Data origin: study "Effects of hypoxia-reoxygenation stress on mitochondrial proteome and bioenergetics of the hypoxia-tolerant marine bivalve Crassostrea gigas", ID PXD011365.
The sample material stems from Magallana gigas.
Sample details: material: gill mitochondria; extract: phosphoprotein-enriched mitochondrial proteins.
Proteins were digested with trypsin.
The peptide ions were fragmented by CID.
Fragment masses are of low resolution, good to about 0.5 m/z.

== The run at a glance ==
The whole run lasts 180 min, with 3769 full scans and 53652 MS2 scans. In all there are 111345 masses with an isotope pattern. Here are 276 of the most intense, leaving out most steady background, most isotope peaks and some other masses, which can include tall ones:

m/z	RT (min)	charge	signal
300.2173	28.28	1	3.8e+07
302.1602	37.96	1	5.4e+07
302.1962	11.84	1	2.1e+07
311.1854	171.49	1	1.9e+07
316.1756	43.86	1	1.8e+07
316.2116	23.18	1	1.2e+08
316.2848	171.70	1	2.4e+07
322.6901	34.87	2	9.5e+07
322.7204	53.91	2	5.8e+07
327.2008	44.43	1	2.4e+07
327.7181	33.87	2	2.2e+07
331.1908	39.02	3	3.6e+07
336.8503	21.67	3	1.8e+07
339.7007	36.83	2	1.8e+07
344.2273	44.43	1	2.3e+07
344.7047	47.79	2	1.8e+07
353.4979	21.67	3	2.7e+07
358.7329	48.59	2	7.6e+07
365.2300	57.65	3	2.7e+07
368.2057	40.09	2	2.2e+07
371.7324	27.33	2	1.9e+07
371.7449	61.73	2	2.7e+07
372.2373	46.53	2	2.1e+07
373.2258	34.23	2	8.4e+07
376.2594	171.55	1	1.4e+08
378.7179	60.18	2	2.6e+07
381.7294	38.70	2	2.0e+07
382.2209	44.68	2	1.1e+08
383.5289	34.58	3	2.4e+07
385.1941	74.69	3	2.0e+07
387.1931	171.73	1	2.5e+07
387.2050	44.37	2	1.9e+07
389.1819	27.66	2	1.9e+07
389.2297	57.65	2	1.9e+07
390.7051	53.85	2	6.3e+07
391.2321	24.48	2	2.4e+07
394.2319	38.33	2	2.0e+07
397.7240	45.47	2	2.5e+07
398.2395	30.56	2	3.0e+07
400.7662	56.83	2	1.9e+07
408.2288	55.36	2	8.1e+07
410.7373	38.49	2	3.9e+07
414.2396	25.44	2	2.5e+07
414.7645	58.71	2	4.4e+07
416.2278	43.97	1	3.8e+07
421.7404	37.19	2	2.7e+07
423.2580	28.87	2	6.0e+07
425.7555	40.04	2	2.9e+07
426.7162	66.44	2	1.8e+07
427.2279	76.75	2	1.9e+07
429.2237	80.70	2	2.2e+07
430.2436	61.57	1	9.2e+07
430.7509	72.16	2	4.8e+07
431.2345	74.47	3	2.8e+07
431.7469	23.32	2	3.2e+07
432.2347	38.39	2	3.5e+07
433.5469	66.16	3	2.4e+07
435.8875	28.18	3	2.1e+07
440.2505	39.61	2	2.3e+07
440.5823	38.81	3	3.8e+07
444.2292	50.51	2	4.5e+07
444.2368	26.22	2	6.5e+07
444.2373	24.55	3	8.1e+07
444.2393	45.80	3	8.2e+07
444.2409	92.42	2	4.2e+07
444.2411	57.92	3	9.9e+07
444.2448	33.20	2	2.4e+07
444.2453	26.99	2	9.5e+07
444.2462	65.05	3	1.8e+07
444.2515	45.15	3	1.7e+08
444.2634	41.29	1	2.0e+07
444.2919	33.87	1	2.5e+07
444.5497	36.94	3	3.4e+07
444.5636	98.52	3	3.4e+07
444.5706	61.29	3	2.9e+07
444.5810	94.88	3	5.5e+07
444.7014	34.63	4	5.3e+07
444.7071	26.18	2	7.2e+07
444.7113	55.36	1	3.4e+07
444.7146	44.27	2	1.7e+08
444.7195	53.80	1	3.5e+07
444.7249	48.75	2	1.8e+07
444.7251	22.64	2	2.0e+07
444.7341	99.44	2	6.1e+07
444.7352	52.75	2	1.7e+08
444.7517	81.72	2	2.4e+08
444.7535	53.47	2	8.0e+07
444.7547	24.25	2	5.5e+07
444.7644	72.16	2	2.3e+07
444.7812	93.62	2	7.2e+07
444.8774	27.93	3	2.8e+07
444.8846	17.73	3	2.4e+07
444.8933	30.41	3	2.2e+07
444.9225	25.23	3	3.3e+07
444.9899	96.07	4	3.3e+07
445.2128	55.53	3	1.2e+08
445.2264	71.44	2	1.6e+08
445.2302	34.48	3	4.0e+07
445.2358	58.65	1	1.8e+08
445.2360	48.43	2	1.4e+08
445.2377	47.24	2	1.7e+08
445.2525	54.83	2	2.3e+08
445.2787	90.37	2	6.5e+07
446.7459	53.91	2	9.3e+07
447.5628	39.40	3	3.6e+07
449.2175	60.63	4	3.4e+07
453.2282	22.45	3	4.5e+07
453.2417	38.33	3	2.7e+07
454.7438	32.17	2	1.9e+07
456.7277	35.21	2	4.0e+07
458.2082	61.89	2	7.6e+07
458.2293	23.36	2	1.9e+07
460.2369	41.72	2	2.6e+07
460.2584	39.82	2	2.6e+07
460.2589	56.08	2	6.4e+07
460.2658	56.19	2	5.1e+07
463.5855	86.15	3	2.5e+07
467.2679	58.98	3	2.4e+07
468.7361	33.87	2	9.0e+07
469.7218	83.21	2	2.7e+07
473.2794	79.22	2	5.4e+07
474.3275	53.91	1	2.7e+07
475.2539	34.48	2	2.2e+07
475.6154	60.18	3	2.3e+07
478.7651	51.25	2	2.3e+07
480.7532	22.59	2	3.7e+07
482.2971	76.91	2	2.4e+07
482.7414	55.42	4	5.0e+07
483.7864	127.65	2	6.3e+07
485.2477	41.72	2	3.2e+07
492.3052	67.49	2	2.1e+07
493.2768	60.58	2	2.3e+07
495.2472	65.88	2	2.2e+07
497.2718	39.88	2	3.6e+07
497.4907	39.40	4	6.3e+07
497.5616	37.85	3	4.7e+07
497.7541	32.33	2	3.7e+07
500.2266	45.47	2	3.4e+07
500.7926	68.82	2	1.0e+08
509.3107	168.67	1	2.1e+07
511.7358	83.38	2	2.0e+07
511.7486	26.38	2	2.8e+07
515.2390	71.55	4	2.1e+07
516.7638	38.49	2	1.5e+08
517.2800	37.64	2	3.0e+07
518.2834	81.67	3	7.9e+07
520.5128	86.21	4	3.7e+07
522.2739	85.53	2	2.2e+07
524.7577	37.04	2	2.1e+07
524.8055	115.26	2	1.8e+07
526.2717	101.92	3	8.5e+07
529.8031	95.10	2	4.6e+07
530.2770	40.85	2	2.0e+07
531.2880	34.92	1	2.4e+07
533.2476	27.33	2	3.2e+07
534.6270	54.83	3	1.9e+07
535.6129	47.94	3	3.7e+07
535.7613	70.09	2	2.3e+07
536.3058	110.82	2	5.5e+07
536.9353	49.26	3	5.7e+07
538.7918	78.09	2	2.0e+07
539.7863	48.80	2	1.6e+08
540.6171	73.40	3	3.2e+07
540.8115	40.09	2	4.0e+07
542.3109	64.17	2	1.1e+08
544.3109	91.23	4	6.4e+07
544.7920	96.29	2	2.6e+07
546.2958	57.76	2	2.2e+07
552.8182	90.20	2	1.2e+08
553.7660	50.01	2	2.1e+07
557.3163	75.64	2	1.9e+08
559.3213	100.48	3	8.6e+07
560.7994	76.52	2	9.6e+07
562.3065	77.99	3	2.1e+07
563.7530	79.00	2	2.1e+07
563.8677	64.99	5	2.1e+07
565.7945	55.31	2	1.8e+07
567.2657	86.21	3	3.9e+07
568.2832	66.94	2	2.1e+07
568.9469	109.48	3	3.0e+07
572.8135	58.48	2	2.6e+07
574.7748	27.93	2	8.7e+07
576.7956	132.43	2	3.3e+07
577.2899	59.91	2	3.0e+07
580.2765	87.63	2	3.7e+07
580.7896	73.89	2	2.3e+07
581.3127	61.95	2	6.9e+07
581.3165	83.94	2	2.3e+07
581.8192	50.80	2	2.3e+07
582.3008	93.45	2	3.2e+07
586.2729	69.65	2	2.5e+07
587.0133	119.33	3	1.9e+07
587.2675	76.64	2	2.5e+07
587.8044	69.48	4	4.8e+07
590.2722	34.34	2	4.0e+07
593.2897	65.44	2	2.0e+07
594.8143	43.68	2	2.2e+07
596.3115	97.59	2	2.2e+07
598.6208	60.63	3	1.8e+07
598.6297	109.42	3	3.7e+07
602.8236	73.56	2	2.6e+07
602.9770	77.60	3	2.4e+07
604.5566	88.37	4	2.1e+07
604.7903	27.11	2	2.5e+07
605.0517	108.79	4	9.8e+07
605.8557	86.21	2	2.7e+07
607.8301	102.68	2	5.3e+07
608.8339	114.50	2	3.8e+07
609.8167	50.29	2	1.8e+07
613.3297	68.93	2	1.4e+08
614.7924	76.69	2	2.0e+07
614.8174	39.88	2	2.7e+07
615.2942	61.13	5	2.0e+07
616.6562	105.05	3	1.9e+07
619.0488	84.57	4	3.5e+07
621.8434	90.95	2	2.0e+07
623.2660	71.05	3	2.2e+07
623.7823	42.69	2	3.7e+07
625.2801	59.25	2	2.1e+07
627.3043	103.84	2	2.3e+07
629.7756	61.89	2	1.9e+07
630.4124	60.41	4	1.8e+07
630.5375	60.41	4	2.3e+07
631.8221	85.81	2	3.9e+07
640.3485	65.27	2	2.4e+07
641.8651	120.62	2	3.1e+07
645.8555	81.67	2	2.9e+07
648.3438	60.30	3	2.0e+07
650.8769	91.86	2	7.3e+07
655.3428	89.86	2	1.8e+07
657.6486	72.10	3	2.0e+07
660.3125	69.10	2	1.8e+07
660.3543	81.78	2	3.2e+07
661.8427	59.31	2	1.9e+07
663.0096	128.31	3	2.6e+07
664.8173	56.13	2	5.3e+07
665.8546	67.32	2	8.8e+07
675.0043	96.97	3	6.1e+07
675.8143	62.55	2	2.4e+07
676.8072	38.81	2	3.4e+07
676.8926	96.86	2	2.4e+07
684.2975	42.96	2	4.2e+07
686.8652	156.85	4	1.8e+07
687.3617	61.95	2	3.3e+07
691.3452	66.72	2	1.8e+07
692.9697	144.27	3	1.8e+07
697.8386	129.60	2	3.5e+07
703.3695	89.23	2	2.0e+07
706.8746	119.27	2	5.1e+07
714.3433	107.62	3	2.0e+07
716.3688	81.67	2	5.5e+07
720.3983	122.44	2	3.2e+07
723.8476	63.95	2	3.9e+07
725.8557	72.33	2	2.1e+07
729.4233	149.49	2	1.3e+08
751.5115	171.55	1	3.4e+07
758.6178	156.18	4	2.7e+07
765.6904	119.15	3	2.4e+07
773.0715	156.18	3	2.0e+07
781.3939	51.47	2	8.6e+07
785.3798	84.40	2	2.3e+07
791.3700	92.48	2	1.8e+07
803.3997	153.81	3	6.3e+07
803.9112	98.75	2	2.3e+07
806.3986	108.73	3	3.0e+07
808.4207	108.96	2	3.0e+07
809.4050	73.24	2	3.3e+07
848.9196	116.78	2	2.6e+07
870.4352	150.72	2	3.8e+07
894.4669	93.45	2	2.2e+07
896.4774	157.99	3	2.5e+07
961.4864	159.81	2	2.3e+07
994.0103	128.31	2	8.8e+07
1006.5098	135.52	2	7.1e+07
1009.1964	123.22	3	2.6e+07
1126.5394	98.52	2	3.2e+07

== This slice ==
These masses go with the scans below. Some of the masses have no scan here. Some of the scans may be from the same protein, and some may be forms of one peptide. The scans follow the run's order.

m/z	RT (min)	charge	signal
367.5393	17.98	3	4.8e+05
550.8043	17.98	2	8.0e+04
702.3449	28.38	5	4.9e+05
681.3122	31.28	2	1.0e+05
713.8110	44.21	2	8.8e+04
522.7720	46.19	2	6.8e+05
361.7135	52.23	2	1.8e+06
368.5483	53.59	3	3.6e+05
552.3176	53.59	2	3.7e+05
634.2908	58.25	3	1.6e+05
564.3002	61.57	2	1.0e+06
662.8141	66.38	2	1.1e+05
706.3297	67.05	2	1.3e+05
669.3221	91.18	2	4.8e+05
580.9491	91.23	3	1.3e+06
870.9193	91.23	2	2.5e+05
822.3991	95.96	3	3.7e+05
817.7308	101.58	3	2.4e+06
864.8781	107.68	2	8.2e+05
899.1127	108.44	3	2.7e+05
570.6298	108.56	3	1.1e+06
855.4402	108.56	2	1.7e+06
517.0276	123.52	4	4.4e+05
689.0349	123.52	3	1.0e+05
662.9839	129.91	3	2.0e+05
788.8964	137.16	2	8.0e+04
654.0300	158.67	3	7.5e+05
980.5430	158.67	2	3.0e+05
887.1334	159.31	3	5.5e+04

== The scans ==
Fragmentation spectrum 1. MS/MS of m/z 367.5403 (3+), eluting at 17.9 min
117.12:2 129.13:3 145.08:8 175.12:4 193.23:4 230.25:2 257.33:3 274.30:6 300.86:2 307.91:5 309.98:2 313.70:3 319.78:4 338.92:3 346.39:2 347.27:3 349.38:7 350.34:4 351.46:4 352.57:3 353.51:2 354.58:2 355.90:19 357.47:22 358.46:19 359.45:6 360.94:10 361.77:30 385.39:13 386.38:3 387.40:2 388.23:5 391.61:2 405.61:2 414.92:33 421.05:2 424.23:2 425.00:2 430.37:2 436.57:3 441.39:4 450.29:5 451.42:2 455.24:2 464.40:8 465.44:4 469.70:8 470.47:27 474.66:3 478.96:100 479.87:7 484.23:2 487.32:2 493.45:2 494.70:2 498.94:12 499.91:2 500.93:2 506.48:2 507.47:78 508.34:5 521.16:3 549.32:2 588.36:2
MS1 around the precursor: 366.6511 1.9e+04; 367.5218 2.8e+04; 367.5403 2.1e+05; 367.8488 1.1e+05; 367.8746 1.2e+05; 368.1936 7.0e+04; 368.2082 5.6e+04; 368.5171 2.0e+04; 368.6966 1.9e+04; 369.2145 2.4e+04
Peak labels:
b2	145.08
y1	175.12
y6²⁺	357.47
precursor-H2O³⁺	361.77
y3	385.39
y3 M+1	386.38
b4	388.23
y7²⁺	414.92
y8²⁺	478.96
y9²⁺	507.47
Sequence: SGQDVTKPIR (confidence 99%)
Protein: von Willebrand factor A domain-containing protein 7 (A0A8W8N557, Magallana gigas)

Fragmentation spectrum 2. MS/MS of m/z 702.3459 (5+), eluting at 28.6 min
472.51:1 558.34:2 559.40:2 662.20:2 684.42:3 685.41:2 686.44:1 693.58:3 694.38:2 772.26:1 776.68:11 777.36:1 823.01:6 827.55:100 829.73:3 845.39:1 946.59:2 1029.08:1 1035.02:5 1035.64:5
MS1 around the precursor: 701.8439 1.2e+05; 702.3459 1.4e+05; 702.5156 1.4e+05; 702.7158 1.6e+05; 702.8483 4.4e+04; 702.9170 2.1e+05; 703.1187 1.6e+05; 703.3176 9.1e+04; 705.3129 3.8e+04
Peak labels: no assignments
Sequence: not identified

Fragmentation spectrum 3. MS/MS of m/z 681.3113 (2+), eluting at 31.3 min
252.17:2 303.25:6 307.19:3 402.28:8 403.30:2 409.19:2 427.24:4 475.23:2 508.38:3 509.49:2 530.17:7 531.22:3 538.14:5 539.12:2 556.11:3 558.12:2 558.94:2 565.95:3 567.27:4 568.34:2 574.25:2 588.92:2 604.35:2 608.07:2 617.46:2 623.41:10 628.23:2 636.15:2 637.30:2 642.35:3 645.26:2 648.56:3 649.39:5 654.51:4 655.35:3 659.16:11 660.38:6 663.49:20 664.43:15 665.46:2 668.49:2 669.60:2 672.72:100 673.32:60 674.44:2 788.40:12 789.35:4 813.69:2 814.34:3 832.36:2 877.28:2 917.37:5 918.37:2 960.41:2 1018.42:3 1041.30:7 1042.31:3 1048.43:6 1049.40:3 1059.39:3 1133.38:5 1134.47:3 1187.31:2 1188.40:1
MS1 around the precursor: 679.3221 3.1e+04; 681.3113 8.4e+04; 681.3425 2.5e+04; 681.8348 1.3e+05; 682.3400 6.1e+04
Peak labels:
y2	303.25
y3	402.28
y3 M+1	403.30
b4-H2O	427.24
y4	530.17
y4 M+1	531.22
b5-H2O	556.11
y9²⁺	567.27
b5	574.25
y5-NH3	642.35
y5	659.16
precursor-H2O²⁺	672.72
y6	788.40
y6 M+1	789.35
b7-H2O	814.34
y7	917.37
y7 M+1	918.37
b8	960.41
y8	1018.42
b9-H2O	1041.30
b9	1059.39
y9	1133.38
y9 M+1	1134.47
b10	1187.31
b10 M+1	1188.40
Sequence: EVDTEEEQVQR (confidence 99%)
Protein: E3 ubiquitin-protein ligase UBR4 (CGI_10008963, K1PCQ2, Magallana gigas)

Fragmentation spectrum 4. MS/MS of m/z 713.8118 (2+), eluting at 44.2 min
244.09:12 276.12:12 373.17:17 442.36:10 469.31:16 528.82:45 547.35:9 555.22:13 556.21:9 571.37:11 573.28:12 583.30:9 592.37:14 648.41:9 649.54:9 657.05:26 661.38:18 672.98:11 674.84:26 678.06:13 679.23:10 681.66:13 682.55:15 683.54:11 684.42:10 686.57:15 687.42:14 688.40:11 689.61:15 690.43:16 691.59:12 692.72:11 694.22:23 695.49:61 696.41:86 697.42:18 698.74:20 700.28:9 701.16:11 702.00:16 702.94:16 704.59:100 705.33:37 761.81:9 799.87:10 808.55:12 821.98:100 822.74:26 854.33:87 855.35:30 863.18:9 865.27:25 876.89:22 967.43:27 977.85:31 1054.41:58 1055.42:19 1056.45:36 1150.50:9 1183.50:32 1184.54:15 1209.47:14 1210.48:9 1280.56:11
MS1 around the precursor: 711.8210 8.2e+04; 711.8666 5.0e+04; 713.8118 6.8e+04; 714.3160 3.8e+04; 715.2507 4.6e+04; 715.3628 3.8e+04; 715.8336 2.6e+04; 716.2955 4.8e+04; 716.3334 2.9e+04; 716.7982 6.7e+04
Peak labels:
b2	244.09
b3	373.17
y5	547.35
b5-H2O	555.22
b5	573.28
y10²⁺	592.37
y11²⁺	657.05
y6	694.22
precursor-H2O²⁺	704.59
y7	854.33
y7 M+1	855.35
b7-NH3	863.18
y8	967.43
y9	1054.41
y9 M+1	1055.42
y10	1183.50
y10 M+1	1184.54
b10	1209.47
b10 M+1	1210.48
b11	1280.56
Sequence: NEESIC(+57.02)M(+15.99)DTIAK (confidence 99%)
Protein: Uncharacterized protein (A0A8W8MCF6, Magallana gigas)

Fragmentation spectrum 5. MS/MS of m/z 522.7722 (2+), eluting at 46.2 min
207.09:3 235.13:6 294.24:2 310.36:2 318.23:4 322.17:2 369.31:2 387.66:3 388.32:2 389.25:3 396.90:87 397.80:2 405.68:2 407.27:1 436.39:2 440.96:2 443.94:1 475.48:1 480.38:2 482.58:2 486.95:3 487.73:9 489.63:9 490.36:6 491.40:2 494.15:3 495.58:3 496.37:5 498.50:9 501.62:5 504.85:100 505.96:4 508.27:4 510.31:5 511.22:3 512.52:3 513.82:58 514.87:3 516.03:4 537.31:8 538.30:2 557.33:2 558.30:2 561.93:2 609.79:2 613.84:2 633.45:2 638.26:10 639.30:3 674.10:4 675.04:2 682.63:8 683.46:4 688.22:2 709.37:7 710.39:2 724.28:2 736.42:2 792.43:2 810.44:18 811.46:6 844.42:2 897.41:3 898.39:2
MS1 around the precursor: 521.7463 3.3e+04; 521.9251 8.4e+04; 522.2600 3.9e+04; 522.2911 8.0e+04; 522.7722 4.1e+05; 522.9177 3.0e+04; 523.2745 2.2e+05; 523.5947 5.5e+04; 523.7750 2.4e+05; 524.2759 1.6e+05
Peak labels:
a2	207.09
b2	235.13
b3-H2O	318.23
b4-H2O	389.25
y8-H2O²⁺	396.90
y4	480.38
b5	508.27
precursor-H2O²⁺	513.82
y5	537.31
y5 M+1	538.30
y6	638.26
y6 M+1	639.30
y7	709.37
y7 M+1	710.39
y8-H2O	792.43
y8	810.44
y8 M+1	811.46
y9	897.41
b9	898.39
Sequence: FSTATGGIYK (confidence 99%)
Protein: von Willebrand factor A domain-containing protein 7 (A0A8W8N557, Magallana gigas)

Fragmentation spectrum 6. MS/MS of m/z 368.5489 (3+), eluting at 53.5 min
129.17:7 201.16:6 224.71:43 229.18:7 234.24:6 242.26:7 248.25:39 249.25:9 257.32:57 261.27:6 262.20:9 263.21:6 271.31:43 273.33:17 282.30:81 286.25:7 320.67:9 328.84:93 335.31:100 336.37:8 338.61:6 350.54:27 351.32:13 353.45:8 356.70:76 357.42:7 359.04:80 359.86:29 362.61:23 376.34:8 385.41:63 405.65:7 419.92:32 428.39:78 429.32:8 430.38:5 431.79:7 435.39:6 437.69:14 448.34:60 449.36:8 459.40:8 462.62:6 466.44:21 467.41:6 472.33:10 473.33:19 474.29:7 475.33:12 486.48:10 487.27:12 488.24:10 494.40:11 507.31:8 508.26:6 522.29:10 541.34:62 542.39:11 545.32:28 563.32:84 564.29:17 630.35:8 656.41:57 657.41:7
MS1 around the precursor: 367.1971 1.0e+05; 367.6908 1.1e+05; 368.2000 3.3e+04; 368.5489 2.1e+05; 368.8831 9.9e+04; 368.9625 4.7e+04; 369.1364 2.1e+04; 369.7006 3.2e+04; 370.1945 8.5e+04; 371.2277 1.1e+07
Peak labels:
y1-H2O	129.17
y4²⁺	224.71
b2	242.26
y2	248.25
b5-H2O²⁺	262.20
b5²⁺	271.31
y5-H2O²⁺	273.33
y5²⁺	282.30
b6²⁺	328.84
y3	335.31
precursor-H2O³⁺	362.61
b7²⁺	385.41
b4	428.39
b4 M+1	429.32
y8²⁺	431.79
y4	448.34
y4 M+1	449.36
b5	541.34
b5 M+1	542.39
y5-H2O	545.32
y5	563.32
y5 M+1	564.29
b6	656.41
b6 M+1	657.41
Sequence: KLEGLDLSTK (confidence 99%)
Protein: Uncharacterized protein (A0A8W8MCF6, Magallana gigas)

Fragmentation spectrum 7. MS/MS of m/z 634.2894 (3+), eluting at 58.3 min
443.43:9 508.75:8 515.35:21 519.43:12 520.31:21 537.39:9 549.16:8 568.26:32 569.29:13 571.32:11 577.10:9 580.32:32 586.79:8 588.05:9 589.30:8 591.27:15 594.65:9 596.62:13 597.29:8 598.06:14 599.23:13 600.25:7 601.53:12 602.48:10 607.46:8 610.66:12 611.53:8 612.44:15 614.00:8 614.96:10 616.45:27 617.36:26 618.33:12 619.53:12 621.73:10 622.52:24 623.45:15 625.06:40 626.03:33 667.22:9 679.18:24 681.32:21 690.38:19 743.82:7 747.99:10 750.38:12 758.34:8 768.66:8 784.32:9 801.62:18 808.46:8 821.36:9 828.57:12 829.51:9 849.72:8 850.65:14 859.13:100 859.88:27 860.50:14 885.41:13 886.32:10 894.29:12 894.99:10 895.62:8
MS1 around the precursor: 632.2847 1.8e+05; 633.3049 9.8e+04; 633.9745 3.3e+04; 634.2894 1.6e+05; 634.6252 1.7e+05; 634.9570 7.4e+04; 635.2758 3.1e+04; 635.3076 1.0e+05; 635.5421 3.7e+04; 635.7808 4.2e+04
Peak labels:
b9²⁺	508.75
b10²⁺	537.39
y4	568.26
y4 M+1	569.29
y5	681.32
y13²⁺	801.62
y6	828.57
y14²⁺	859.13
y7	885.41
Sequence: LADC(+57.02)KPTTEGFIC(+57.02)TC(+57.02)K (confidence 98%)
Protein: Fibrillin-1 (CGI_10001572, K1QZY7, Magallana gigas)

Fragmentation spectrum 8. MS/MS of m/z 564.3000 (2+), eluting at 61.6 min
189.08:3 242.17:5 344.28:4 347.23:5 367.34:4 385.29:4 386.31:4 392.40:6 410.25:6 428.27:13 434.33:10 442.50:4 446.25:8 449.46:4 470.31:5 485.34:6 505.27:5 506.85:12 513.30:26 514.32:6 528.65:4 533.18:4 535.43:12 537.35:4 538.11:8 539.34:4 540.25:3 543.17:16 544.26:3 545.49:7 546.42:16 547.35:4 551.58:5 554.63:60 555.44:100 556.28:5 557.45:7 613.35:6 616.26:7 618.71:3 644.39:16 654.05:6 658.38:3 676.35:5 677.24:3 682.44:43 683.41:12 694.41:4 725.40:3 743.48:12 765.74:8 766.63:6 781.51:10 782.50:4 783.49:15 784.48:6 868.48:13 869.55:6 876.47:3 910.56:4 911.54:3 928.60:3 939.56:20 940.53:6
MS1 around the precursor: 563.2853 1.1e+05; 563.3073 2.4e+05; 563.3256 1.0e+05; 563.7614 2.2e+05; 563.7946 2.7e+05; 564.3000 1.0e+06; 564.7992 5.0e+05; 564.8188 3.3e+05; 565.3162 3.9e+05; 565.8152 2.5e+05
Peak labels:
b2	189.08
b3-H2O	242.17
b5-H2O	428.27
y4	434.33
b5	446.25
y9²⁺	470.31
y5	535.43
precursor-H2O²⁺	555.44
b7-H2O	676.35
y6	682.44
y6 M+1	683.41
b7	694.41
y7	781.51
y7 M+1	782.50
y8	868.48
y8 M+1	869.55
b9-H2O	876.47
y9	939.56
y9 M+1	940.53
Sequence: STASVFTSISK (confidence 99%)
Protein: RAP domain-containing protein (A0A8W8NFA8, Magallana gigas)

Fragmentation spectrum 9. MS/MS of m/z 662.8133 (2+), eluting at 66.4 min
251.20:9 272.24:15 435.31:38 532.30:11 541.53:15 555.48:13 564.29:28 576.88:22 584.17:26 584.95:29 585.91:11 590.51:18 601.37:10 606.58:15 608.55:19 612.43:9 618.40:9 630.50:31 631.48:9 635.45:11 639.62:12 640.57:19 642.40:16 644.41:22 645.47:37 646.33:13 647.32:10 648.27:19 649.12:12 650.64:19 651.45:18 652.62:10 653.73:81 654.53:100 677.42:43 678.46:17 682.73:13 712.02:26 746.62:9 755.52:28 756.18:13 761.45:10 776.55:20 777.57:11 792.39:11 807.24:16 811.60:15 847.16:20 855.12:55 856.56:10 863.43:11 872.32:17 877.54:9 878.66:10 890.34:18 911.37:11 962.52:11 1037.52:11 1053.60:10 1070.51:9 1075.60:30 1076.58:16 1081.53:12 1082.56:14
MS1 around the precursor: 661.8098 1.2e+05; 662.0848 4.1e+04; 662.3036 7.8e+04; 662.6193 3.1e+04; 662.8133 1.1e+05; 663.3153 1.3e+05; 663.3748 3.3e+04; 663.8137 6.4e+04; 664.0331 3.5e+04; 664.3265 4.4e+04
Peak labels:
y2	272.24
y3	435.31
y4	564.29
y9²⁺	576.88
y10²⁺	612.43
b6	648.27
precursor-H2O²⁺	653.73
y5	677.42
y5 M+1	678.46
b7	761.45
y6	776.55
y6 M+1	777.57
b8-H2O	872.32
y7	877.54
b8	890.34
y8	1037.52
b9	1053.60
Sequence: TADC(+57.02)TVLEYPR (confidence 99%)
Protein: von Willebrand factor A domain-containing protein 7 (A0A8W8N557, Magallana gigas)

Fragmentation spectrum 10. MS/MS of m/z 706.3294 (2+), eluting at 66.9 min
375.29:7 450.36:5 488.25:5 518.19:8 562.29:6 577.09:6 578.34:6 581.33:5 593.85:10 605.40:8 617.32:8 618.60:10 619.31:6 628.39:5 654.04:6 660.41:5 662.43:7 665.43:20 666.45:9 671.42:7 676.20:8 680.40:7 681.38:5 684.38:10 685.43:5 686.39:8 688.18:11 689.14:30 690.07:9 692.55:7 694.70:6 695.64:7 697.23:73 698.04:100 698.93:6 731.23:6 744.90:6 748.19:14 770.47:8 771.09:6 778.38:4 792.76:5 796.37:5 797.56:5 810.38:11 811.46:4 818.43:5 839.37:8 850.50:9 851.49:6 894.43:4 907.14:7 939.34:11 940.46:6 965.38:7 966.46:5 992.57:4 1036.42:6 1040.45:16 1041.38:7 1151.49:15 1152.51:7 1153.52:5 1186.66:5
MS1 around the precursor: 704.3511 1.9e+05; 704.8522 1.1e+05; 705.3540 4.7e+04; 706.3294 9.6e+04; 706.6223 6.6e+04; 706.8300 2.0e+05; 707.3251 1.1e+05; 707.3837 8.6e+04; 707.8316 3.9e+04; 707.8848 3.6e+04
Peak labels:
y5	518.19
b5	562.29
b6	619.31
y6	665.43
y6 M+1	666.45
precursor-H2O²⁺	697.23
y8	850.50
y8 M+1	851.49
b8	894.43
y9	965.38
y9 M+1	966.46
y10	1036.42
y11	1151.49
y11 M+1	1152.51
Sequence: FIDADGQFGGEQK (confidence 99%)
Protein: Cytochrome P450 2U1 (A0A8W8IX75, Magallana gigas)

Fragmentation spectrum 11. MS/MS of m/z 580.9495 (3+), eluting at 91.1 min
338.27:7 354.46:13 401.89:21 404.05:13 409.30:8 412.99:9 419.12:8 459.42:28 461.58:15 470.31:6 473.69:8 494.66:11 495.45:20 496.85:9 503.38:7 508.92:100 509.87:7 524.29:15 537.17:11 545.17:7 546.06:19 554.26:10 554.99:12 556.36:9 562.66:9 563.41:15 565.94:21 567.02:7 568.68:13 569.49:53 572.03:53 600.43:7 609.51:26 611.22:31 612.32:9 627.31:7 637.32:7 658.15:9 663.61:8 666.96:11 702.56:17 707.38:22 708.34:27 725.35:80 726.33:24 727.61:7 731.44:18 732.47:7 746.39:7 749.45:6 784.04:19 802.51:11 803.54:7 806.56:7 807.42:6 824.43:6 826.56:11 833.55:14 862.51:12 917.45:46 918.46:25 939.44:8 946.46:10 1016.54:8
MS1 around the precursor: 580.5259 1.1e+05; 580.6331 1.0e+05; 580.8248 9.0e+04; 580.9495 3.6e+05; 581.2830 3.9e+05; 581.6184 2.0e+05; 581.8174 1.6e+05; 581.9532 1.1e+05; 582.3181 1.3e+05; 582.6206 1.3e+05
Peak labels:
y2	338.27
b7²⁺	401.89
y3	409.30
y7²⁺	412.99
b8²⁺	459.42
y8²⁺	470.31
b9²⁺	508.92
y4	524.29
a5	556.36
b10²⁺	565.94
b11-H2O²⁺	600.43
b11²⁺	609.51
y5	611.22
y5 M+1	612.32
b12²⁺	666.96
b13²⁺	702.56
y6-H2O	707.38
y6-NH3	708.34
y6	725.35
y6 M+1	726.33
b6	731.44
b6 M+1	732.47
b14²⁺	784.04
b7 or y14²⁺	802.51
y7	824.43
b8	917.45
b8 M+1	918.46
y8	939.44
b9	1016.54
Sequence: HIIGYFADVNSDAYR (confidence 99%)
Protein: Thioredoxin domain-containing protein (A0A8W8KVI2, Magallana gigas)

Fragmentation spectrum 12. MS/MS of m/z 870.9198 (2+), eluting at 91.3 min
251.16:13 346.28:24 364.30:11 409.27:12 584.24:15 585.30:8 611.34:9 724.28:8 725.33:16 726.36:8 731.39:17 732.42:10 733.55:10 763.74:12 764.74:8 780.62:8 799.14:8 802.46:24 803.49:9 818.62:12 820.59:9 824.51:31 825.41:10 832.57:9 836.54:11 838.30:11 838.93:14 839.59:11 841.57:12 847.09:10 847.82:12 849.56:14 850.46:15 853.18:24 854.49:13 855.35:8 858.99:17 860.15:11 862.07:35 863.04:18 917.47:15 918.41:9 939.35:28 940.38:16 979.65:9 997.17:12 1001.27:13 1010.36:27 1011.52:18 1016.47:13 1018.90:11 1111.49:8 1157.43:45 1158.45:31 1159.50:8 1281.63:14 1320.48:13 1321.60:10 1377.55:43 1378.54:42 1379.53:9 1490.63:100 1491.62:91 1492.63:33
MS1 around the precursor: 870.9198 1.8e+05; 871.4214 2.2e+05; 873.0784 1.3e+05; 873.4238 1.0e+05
The same neutral mass as scan 11, in a different charge state and at about the same time. Shared peaks include that scan's b6, b8, b9, y3, y5, y6, y7 and y8.
Peak labels:
b2	251.16
b3	364.30
y3	409.27
b5	584.24
b5 M+1	585.30
y5	611.34
y6	725.33
y6 M+1	726.36
b6	731.39
b6 M+1	732.42
b7 or y14²⁺	802.46
y7	824.51
y7 M+1	825.41
precursor-H2O²⁺	862.07
b8	917.47
b8 M+1	918.41
y8	939.35
y8 M+1	940.38
y9	1010.36
y9 M+1	1011.52
b9	1016.47
y10	1157.43
y10 M+1	1158.45
y11	1320.48
y11 M+1	1321.60
y12	1377.55
y12 M+1	1378.54
y13	1490.63
y13 M+1	1491.62
Sequence: HIIGYFADVNSDAYR (confidence 99%)
Protein: Thioredoxin domain-containing protein (A0A8W8KVI2, Magallana gigas)

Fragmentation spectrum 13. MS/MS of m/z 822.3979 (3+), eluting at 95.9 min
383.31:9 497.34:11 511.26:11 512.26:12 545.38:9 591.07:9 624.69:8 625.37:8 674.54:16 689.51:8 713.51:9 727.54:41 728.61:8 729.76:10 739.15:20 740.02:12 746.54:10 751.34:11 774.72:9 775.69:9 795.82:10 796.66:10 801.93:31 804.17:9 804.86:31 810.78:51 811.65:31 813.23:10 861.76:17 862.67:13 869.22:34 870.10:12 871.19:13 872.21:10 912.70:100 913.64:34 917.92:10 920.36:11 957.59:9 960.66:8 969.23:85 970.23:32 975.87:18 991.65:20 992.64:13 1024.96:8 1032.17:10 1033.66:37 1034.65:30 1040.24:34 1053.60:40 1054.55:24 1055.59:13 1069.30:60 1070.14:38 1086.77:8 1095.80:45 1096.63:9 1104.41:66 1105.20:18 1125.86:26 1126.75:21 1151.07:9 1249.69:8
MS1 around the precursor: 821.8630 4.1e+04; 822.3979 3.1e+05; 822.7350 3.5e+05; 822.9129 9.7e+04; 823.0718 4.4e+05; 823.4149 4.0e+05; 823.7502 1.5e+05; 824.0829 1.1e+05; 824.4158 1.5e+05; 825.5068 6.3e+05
Peak labels: no assignments
Sequence: unidentified

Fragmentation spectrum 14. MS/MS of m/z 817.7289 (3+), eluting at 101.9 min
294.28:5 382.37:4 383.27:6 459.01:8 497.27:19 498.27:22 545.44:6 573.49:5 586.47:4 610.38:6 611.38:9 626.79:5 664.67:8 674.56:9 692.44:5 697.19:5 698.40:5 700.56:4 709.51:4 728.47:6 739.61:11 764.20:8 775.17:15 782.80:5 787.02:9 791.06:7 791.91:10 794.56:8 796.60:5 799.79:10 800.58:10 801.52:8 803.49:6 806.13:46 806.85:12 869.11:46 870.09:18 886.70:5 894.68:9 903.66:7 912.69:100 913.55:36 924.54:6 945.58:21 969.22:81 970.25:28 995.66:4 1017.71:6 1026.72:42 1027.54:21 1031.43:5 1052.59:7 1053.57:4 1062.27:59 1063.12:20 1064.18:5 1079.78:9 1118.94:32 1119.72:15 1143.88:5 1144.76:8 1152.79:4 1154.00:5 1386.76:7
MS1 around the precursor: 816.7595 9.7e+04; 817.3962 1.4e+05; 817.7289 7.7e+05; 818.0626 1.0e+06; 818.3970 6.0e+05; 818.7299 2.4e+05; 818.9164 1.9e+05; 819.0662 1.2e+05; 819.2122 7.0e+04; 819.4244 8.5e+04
Peak labels:
b4-NH3	383.27
b5-H2O	497.27
b5-NH3	498.27
y4	545.44
b6-H2O	610.38
b6-NH3	611.38
y5	674.56
b7-NH3	698.40
y12²⁺	739.61
y13²⁺ or y21³⁺	775.17
y6	803.49
y15²⁺	869.11
y16²⁺	912.69
y17²⁺	969.22
y18²⁺	1026.72
y8	1031.43
y19²⁺	1062.27
b20-H2O²⁺	1079.78
y20²⁺	1118.94
Sequence: QSIADLSSTATTEDDLEEIREK (confidence 99%)
Protein: von Willebrand factor A domain-containing protein 7 (A0A8W8N557, Magallana gigas)

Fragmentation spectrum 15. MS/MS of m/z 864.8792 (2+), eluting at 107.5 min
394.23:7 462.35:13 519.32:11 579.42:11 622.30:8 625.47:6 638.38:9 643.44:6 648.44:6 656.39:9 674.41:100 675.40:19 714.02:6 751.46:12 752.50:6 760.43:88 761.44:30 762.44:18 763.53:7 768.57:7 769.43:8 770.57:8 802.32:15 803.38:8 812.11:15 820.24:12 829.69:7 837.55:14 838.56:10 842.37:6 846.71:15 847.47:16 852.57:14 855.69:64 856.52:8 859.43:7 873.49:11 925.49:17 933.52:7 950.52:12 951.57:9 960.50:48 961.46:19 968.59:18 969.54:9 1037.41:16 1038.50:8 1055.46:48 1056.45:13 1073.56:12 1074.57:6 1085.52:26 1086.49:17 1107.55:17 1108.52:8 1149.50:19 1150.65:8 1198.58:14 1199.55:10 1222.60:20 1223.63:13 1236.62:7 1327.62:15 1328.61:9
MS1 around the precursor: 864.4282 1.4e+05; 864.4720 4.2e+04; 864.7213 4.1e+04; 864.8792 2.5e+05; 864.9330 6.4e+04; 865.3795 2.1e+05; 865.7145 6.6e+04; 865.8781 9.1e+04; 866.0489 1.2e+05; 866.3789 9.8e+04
Peak labels:
b3	394.23
y3	462.35
b5	622.30
y5-H2O	656.39
y5	674.41
y5 M+1	675.40
b6	769.43
y6	802.32
y6 M+1	803.38
precursor-H2O²⁺	855.69
y7	859.43
y8	960.50
y8 M+1	961.46
b9-H2O	1037.41
b9	1055.46
b9 M+1	1056.45
y9	1107.55
y9 M+1	1108.52
y10	1222.60
y10 M+1	1223.63
Sequence: YDDIDFTGQPDTWR (confidence 99%)
Protein: Uncharacterized protein (A0A8W8K4K4, Magallana gigas)

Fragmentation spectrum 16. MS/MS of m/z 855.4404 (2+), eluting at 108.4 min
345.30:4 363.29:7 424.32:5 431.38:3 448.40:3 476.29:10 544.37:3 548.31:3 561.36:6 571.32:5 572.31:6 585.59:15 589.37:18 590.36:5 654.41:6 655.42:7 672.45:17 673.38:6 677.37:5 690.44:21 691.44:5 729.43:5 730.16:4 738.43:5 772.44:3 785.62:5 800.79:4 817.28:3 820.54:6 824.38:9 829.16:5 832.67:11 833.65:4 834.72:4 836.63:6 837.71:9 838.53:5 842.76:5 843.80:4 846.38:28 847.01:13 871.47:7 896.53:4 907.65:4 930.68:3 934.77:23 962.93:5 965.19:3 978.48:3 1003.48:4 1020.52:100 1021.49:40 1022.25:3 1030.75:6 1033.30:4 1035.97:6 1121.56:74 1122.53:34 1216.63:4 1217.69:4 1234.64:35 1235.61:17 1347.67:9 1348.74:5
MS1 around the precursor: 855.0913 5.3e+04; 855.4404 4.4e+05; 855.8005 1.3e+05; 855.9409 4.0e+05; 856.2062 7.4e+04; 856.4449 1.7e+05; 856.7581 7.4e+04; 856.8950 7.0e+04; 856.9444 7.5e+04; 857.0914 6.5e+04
Peak labels:
b3-H2O	345.30
b3	363.29
b4	476.29
y5	548.31
b5-H2O	571.32
b5-NH3	572.31
b5	589.37
b5 M+1	590.36
b6-H2O	672.45
y6	677.37
b6	690.44
b6 M+1	691.44
y13²⁺	738.43
y7	824.38
precursor-H2O²⁺	846.38
y9-NH3	1003.48
y9	1020.52
y9 M+1	1021.49
y10	1121.56
y10 M+1	1122.53
y11-H2O	1216.63
y11	1234.64
y11 M+1	1235.61
y12	1347.67
y12 M+1	1348.74
Sequence: FSQILTPVFEEASNK (confidence 99%)
Protein: Thioredoxin domain-containing protein (A0A8W8KVI2, Magallana gigas)

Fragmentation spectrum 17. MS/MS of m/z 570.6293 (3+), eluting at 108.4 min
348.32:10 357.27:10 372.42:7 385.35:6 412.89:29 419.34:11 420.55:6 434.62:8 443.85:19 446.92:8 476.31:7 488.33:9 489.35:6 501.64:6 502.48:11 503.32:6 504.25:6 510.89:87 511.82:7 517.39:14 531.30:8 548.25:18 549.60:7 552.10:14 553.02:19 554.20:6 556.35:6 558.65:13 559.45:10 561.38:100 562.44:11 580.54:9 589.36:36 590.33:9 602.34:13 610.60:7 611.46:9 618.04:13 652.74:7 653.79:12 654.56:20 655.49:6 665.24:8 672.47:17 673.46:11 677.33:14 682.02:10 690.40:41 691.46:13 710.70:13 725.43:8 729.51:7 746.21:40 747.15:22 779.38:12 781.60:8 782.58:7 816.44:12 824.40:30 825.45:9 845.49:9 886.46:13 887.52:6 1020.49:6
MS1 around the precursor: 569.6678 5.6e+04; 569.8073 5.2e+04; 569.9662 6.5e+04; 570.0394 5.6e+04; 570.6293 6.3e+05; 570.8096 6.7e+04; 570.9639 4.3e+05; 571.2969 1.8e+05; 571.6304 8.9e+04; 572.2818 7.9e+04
Same neutral mass as scan 16, at another charge and at about the same time. Recurring here: scan 16's b4, b5, b6, y5, y6, y7 and y9.
Peak labels:
y3	348.32
b7-H2O²⁺	385.35
y7²⁺	412.89
y4	419.34
b8²⁺	443.85
b4	476.31
y9²⁺	510.89
b9²⁺	517.39
y5-NH3	531.30
y5	548.25
y10²⁺	561.38
b5	589.36
b5 M+1	590.33
y11²⁺	618.04
y6	677.33
b12²⁺	682.02
b6	690.40
b6 M+1	691.46
b13²⁺	725.43
y13-H2O²⁺	729.51
y7	824.40
y7 M+1	825.45
b8	886.46
b8 M+1	887.52
y9	1020.49
Sequence: FSQILTPVFEEASNK (confidence 99%)
Protein: Thioredoxin domain-containing protein (A0A8W8KVI2, Magallana gigas)

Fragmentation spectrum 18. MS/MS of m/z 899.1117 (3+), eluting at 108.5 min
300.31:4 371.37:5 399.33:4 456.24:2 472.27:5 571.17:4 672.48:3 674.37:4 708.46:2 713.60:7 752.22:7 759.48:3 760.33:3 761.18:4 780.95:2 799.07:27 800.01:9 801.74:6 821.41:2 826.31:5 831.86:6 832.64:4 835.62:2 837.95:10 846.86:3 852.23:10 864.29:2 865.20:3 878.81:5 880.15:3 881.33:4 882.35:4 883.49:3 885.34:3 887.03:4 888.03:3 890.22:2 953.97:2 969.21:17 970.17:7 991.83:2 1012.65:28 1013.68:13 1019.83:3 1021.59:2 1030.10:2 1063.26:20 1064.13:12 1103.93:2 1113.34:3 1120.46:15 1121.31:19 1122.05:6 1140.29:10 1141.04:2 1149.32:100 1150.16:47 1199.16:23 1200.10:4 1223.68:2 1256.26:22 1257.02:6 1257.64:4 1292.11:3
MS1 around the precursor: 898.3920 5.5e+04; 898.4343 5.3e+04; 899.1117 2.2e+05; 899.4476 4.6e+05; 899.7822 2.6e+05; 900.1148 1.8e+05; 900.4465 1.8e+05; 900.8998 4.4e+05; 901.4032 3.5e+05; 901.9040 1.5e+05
Peak labels:
b3	300.31
b4	399.33
b5	456.24
y4	472.27
b6	571.17
b7	672.48
y13²⁺	708.46
y6	713.60
b8	759.48
y24³⁺	837.95
y16²⁺	852.23
y18²⁺	969.21
y19²⁺	1012.65
y20²⁺	1063.26
y21²⁺	1120.46
y22-H2O²⁺	1140.29
y22²⁺	1149.32
y24²⁺	1256.26
Sequence: LADVGDTSFSTVSEVAC(+71.04)GGDLKPSIR (confidence 55%); or none of these (confidence 45%)
Protein: Uncharacterized protein (A0A8W8K4K4, Magallana gigas), if the peptide is right

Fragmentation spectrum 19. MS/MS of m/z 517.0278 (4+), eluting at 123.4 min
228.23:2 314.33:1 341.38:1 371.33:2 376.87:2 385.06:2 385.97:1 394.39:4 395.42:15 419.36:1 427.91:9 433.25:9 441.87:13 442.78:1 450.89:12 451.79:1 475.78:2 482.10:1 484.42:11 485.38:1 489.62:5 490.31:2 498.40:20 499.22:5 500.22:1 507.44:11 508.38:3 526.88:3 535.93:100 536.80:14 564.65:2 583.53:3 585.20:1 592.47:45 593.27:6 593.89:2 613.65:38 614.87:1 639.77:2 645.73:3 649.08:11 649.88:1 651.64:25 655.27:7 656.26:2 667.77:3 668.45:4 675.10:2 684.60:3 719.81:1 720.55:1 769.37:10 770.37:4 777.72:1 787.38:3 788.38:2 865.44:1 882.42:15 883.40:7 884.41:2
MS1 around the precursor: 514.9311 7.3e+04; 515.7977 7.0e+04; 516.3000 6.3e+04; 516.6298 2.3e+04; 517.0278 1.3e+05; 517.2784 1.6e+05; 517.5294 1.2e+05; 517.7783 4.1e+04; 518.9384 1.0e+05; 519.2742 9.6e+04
Peak labels:
y7²⁺	394.39
y11³⁺	395.42
y12³⁺	433.25
b8²⁺	441.87
y8²⁺ or y13-H2O³⁺	450.89
b9²⁺ or y9-H2O²⁺	498.40
y9²⁺	507.44
y10²⁺	535.93
y11²⁺	592.47
y17³⁺	613.65
y12²⁺	649.08
y18³⁺	651.64
y13²⁺	684.60
b7	769.37
y7	787.38
y7 M+1	788.38
b8	882.42
Sequence: LNFHDAALLGLLSDHAVMK (confidence 99%)
Protein: RAP domain-containing protein (A0A8W8NFA8, Magallana gigas)

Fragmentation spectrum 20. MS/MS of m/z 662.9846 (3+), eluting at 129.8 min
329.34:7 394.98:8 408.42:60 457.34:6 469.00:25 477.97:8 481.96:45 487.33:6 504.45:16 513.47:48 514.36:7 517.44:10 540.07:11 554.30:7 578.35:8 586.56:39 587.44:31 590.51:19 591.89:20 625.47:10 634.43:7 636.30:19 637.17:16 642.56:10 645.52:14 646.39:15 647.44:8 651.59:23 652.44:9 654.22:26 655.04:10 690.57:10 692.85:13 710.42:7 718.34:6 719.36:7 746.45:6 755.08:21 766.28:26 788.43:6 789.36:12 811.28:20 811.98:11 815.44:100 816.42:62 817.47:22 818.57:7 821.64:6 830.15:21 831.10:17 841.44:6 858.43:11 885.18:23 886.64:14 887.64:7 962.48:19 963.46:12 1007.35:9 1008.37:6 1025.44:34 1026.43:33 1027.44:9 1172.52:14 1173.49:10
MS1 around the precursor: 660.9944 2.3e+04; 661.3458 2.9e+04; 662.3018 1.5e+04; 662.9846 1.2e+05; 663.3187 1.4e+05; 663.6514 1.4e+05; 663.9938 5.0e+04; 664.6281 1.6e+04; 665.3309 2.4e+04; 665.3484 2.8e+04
Peak labels:
y7²⁺	408.42
y4	457.34
b8²⁺	477.97
y8²⁺	481.96
b9-H2O²⁺	504.45
b9²⁺	513.47
y9²⁺	517.44
b10²⁺	586.56
y11-H2O²⁺	625.47
y11²⁺	634.43
y6	718.34
b13²⁺	766.28
b7-H2O	789.36
y7	815.44
y7 M+1	816.42
b14²⁺	830.15
b15²⁺	858.43
y8	962.48
y8 M+1	963.46
b9	1025.44
b10	1172.52
b10 M+1	1173.49
Sequence: QLDYEASFAFPNFQGPR (confidence 99%)
Protein: RAP domain-containing protein (A0A8W8NFA8, Magallana gigas)

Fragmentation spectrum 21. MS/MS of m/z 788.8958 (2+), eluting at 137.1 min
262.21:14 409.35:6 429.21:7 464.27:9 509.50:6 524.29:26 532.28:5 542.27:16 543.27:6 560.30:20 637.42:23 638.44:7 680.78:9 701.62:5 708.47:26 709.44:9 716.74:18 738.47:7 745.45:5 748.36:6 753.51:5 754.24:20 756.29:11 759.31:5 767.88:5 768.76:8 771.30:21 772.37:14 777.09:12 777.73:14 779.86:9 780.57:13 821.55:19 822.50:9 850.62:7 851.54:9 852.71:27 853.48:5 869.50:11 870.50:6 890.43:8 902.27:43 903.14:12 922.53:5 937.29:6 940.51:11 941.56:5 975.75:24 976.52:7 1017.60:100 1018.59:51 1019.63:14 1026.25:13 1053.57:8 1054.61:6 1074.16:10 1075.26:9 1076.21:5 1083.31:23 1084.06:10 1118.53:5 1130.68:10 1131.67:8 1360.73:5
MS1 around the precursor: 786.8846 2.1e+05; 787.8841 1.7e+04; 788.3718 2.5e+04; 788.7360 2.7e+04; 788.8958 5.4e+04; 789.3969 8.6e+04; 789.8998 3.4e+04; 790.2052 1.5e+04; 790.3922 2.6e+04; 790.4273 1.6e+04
Peak labels:
y3	409.35
b4-H2O	429.21
y9²⁺	509.50
y4	524.29
a5	532.28
b5-H2O	542.27
b5	560.30
y5	637.42
y5 M+1	638.44
y6	708.47
y6 M+1	709.44
b7-H2O	738.47
y13²⁺	745.45
b7	756.29
precursor-H2O²⁺	779.86
y7	821.55
y7 M+1	822.50
b8-H2O	851.54
b8	869.50
b8 M+1	870.50
b9-H2O	922.53
b9	940.51
b9 M+1	941.56
y9	1017.60
y9 M+1	1018.59
b10	1053.57
b10 M+1	1054.61
y10	1130.68
y10 M+1	1131.67
y12	1360.73
Sequence: SEN(+0.98)DLPVLAIDSFR (confidence 95%)
Protein: Thioredoxin domain-containing protein (A0A8W8KVI2, Magallana gigas)

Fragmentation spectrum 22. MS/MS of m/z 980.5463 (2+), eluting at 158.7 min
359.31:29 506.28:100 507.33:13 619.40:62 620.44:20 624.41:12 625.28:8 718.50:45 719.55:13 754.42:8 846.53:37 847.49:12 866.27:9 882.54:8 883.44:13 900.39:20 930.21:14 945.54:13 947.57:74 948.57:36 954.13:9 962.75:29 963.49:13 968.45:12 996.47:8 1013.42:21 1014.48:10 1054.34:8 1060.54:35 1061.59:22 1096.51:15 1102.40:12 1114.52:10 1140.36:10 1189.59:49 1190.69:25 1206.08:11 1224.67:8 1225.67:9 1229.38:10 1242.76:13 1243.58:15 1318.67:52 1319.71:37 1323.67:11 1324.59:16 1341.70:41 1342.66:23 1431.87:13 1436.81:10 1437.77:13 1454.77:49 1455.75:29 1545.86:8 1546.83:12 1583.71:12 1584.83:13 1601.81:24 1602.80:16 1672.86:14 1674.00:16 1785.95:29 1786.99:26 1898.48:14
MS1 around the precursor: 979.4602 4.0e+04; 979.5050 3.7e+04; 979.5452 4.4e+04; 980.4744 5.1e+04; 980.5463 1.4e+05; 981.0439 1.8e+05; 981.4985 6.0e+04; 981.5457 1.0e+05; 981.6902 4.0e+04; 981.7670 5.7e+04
Peak labels:
y3	359.31
y4	506.28
y4 M+1	507.33
y5	619.40
y5 M+1	620.44
b6-H2O	624.41
y6	718.50
y6 M+1	719.55
b7-NH3	754.42
y7	846.53
y7 M+1	847.49
b8-NH3	883.44
b8	900.39
y8	947.57
y8 M+1	948.57
b9-NH3	996.47
b9	1013.42
b9 M+1	1014.48
y9	1060.54
y9 M+1	1061.59
b10-H2O	1096.51
b10	1114.52
y10	1189.59
y10 M+1	1190.69
b11-H2O	1224.67
b11-NH3	1225.67
y11	1318.67
y11 M+1	1319.71
b12-H2O	1323.67
b12-NH3	1324.59
b12	1341.70
b12 M+1	1342.66
y12	1431.87
b13-H2O	1436.81
b13-NH3	1437.77
b13	1454.77
b13 M+1	1455.75
y13	1545.86
b14-NH3	1584.83
b14	1601.81
b14 M+1	1602.80
b15	1672.86
b15 M+1	1674.00
b16	1785.95
b16 M+1	1786.99
Sequence: AETLNLEEITQVLFALR (confidence 90%)
Protein: RAP domain-containing protein (A0A8W8NFA8, Magallana gigas)

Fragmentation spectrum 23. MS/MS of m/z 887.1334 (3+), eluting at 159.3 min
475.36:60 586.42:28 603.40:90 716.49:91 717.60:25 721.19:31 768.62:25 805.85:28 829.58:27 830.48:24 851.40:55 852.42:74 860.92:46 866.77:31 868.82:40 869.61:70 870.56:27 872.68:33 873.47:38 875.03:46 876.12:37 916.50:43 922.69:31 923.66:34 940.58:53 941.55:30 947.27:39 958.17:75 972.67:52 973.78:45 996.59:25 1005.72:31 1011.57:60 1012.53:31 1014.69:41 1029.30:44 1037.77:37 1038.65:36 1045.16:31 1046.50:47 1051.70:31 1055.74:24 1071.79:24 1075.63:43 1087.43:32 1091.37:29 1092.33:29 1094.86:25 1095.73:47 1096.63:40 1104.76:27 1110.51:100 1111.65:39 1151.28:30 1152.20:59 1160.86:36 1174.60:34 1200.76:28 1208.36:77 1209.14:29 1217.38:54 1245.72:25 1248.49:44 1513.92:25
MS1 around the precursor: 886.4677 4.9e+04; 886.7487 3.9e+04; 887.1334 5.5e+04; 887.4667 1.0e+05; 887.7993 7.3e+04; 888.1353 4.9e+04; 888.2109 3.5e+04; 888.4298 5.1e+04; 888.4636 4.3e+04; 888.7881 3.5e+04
Peak labels:
y4	475.36
y5-NH3	586.42
y5	603.40
y6	716.49
y6 M+1	717.60
b7	768.62
y7	829.58
b16²⁺	851.40
y15²⁺	860.92
b8	869.61
b8 M+1	870.56
b9	940.58
b18²⁺	972.67
b10	1011.57
b10 M+1	1012.53
b19²⁺	1029.30
y19²⁺	1046.50
y21²⁺	1160.86
y10	1174.60
b22²⁺	1200.76
y22²⁺	1217.38
Sequence: ILILDEATAAVDMETDELIQNTIK (confidence 99%)
Protein: ABC-type glutathione-S-conjugate transporter (A0A8W8NMJ2, Magallana gigas)

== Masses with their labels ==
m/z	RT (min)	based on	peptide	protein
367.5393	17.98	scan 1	SGQDVTKPIR	von Willebrand factor A domain-containing protein 7 (A0A8W8N557)
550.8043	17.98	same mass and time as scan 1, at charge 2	SGQDVTKPIR	von Willebrand factor A domain-containing protein 7 (A0A8W8N557)
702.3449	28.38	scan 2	unassigned	-
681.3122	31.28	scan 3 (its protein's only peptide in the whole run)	EVDTEEEQVQR	E3 ubiquitin-protein ligase UBR4 (K1PCQ2) (rests on one peptide)
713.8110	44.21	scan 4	NEESIC(+57.02)M(+15.99)DTIAK	Uncharacterized protein (A0A8W8MCF6)
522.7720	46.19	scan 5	FSTATGGIYK	von Willebrand factor A domain-containing protein 7 (A0A8W8N557)
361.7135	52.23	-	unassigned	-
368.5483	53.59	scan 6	KLEGLDLSTK	Uncharacterized protein (A0A8W8MCF6)
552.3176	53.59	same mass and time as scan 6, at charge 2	KLEGLDLSTK	Uncharacterized protein (A0A8W8MCF6)
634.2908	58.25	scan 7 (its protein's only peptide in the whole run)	LADC(+57.02)KPTTEGFIC(+57.02)TC(+57.02)K	Fibrillin-1 (K1QZY7) (rests on one peptide)
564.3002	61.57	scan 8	STASVFTSISK	RAP domain-containing protein (A0A8W8NFA8)
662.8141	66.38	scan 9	TADC(+57.02)TVLEYPR	von Willebrand factor A domain-containing protein 7 (A0A8W8N557)
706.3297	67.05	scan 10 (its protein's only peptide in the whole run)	FIDADGQFGGEQK	Cytochrome P450 2U1 (A0A8W8IX75) (rests on one peptide)
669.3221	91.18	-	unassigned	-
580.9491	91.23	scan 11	HIIGYFADVNSDAYR	Thioredoxin domain-containing protein (A0A8W8KVI2)
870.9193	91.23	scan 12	HIIGYFADVNSDAYR	Thioredoxin domain-containing protein (A0A8W8KVI2)
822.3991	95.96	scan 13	unassigned	-
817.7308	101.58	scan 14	QSIADLSSTATTEDDLEEIREK	von Willebrand factor A domain-containing protein 7 (A0A8W8N557)
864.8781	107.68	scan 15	YDDIDFTGQPDTWR	Uncharacterized protein (A0A8W8K4K4)
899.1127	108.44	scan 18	LADVGDTSFSTVSEVAC(+71.04)GGDLKPSIR (uncertain)	Uncharacterized protein (A0A8W8K4K4), if the peptide is right
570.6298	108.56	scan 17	FSQILTPVFEEASNK	Thioredoxin domain-containing protein (A0A8W8KVI2)
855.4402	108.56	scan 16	FSQILTPVFEEASNK	Thioredoxin domain-containing protein (A0A8W8KVI2)
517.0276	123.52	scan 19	LNFHDAALLGLLSDHAVMK	RAP domain-containing protein (A0A8W8NFA8)
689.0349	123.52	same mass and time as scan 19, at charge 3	LNFHDAALLGLLSDHAVMK	RAP domain-containing protein (A0A8W8NFA8)
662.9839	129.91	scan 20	QLDYEASFAFPNFQGPR	RAP domain-containing protein (A0A8W8NFA8)
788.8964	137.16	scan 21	SEN(+0.98)DLPVLAIDSFR	Thioredoxin domain-containing protein (A0A8W8KVI2)
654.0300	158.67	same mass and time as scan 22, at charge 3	AETLNLEEITQVLFALR	RAP domain-containing protein (A0A8W8NFA8)
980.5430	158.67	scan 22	AETLNLEEITQVLFALR	RAP domain-containing protein (A0A8W8NFA8)
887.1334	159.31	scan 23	ILILDEATAAVDMETDELIQNTIK	ABC-type glutathione-S-conjugate transporter (A0A8W8NMJ2)

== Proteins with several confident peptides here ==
- Scans 1, 5, 9 and 14: 4 peptides of von Willebrand factor A domain-containing protein 7 (A0A8W8N557, Magallana gigas). These scans cover residues 126-147, 221-230, 248-257 and 837-847 of its 1004 residues.
- Scans 4 and 6: 2 peptides of Uncharacterized protein (A0A8W8MCF6, Magallana gigas). These scans cover residues 116-127 and 157-166 of its 166 residues.
- Scans 8, 19, 20 and 22: 4 peptides of RAP domain-containing protein (A0A8W8NFA8, Magallana gigas). These scans cover residues 261-277, 306-335 and 470-486 of its 625 residues.
- Scans 11, 12, 16, 17 and 21: 3 peptides of Thioredoxin domain-containing protein (A0A8W8KVI2, Magallana gigas). These scans cover residues 60-74, 162-176 and 314-327 of its 429 residues.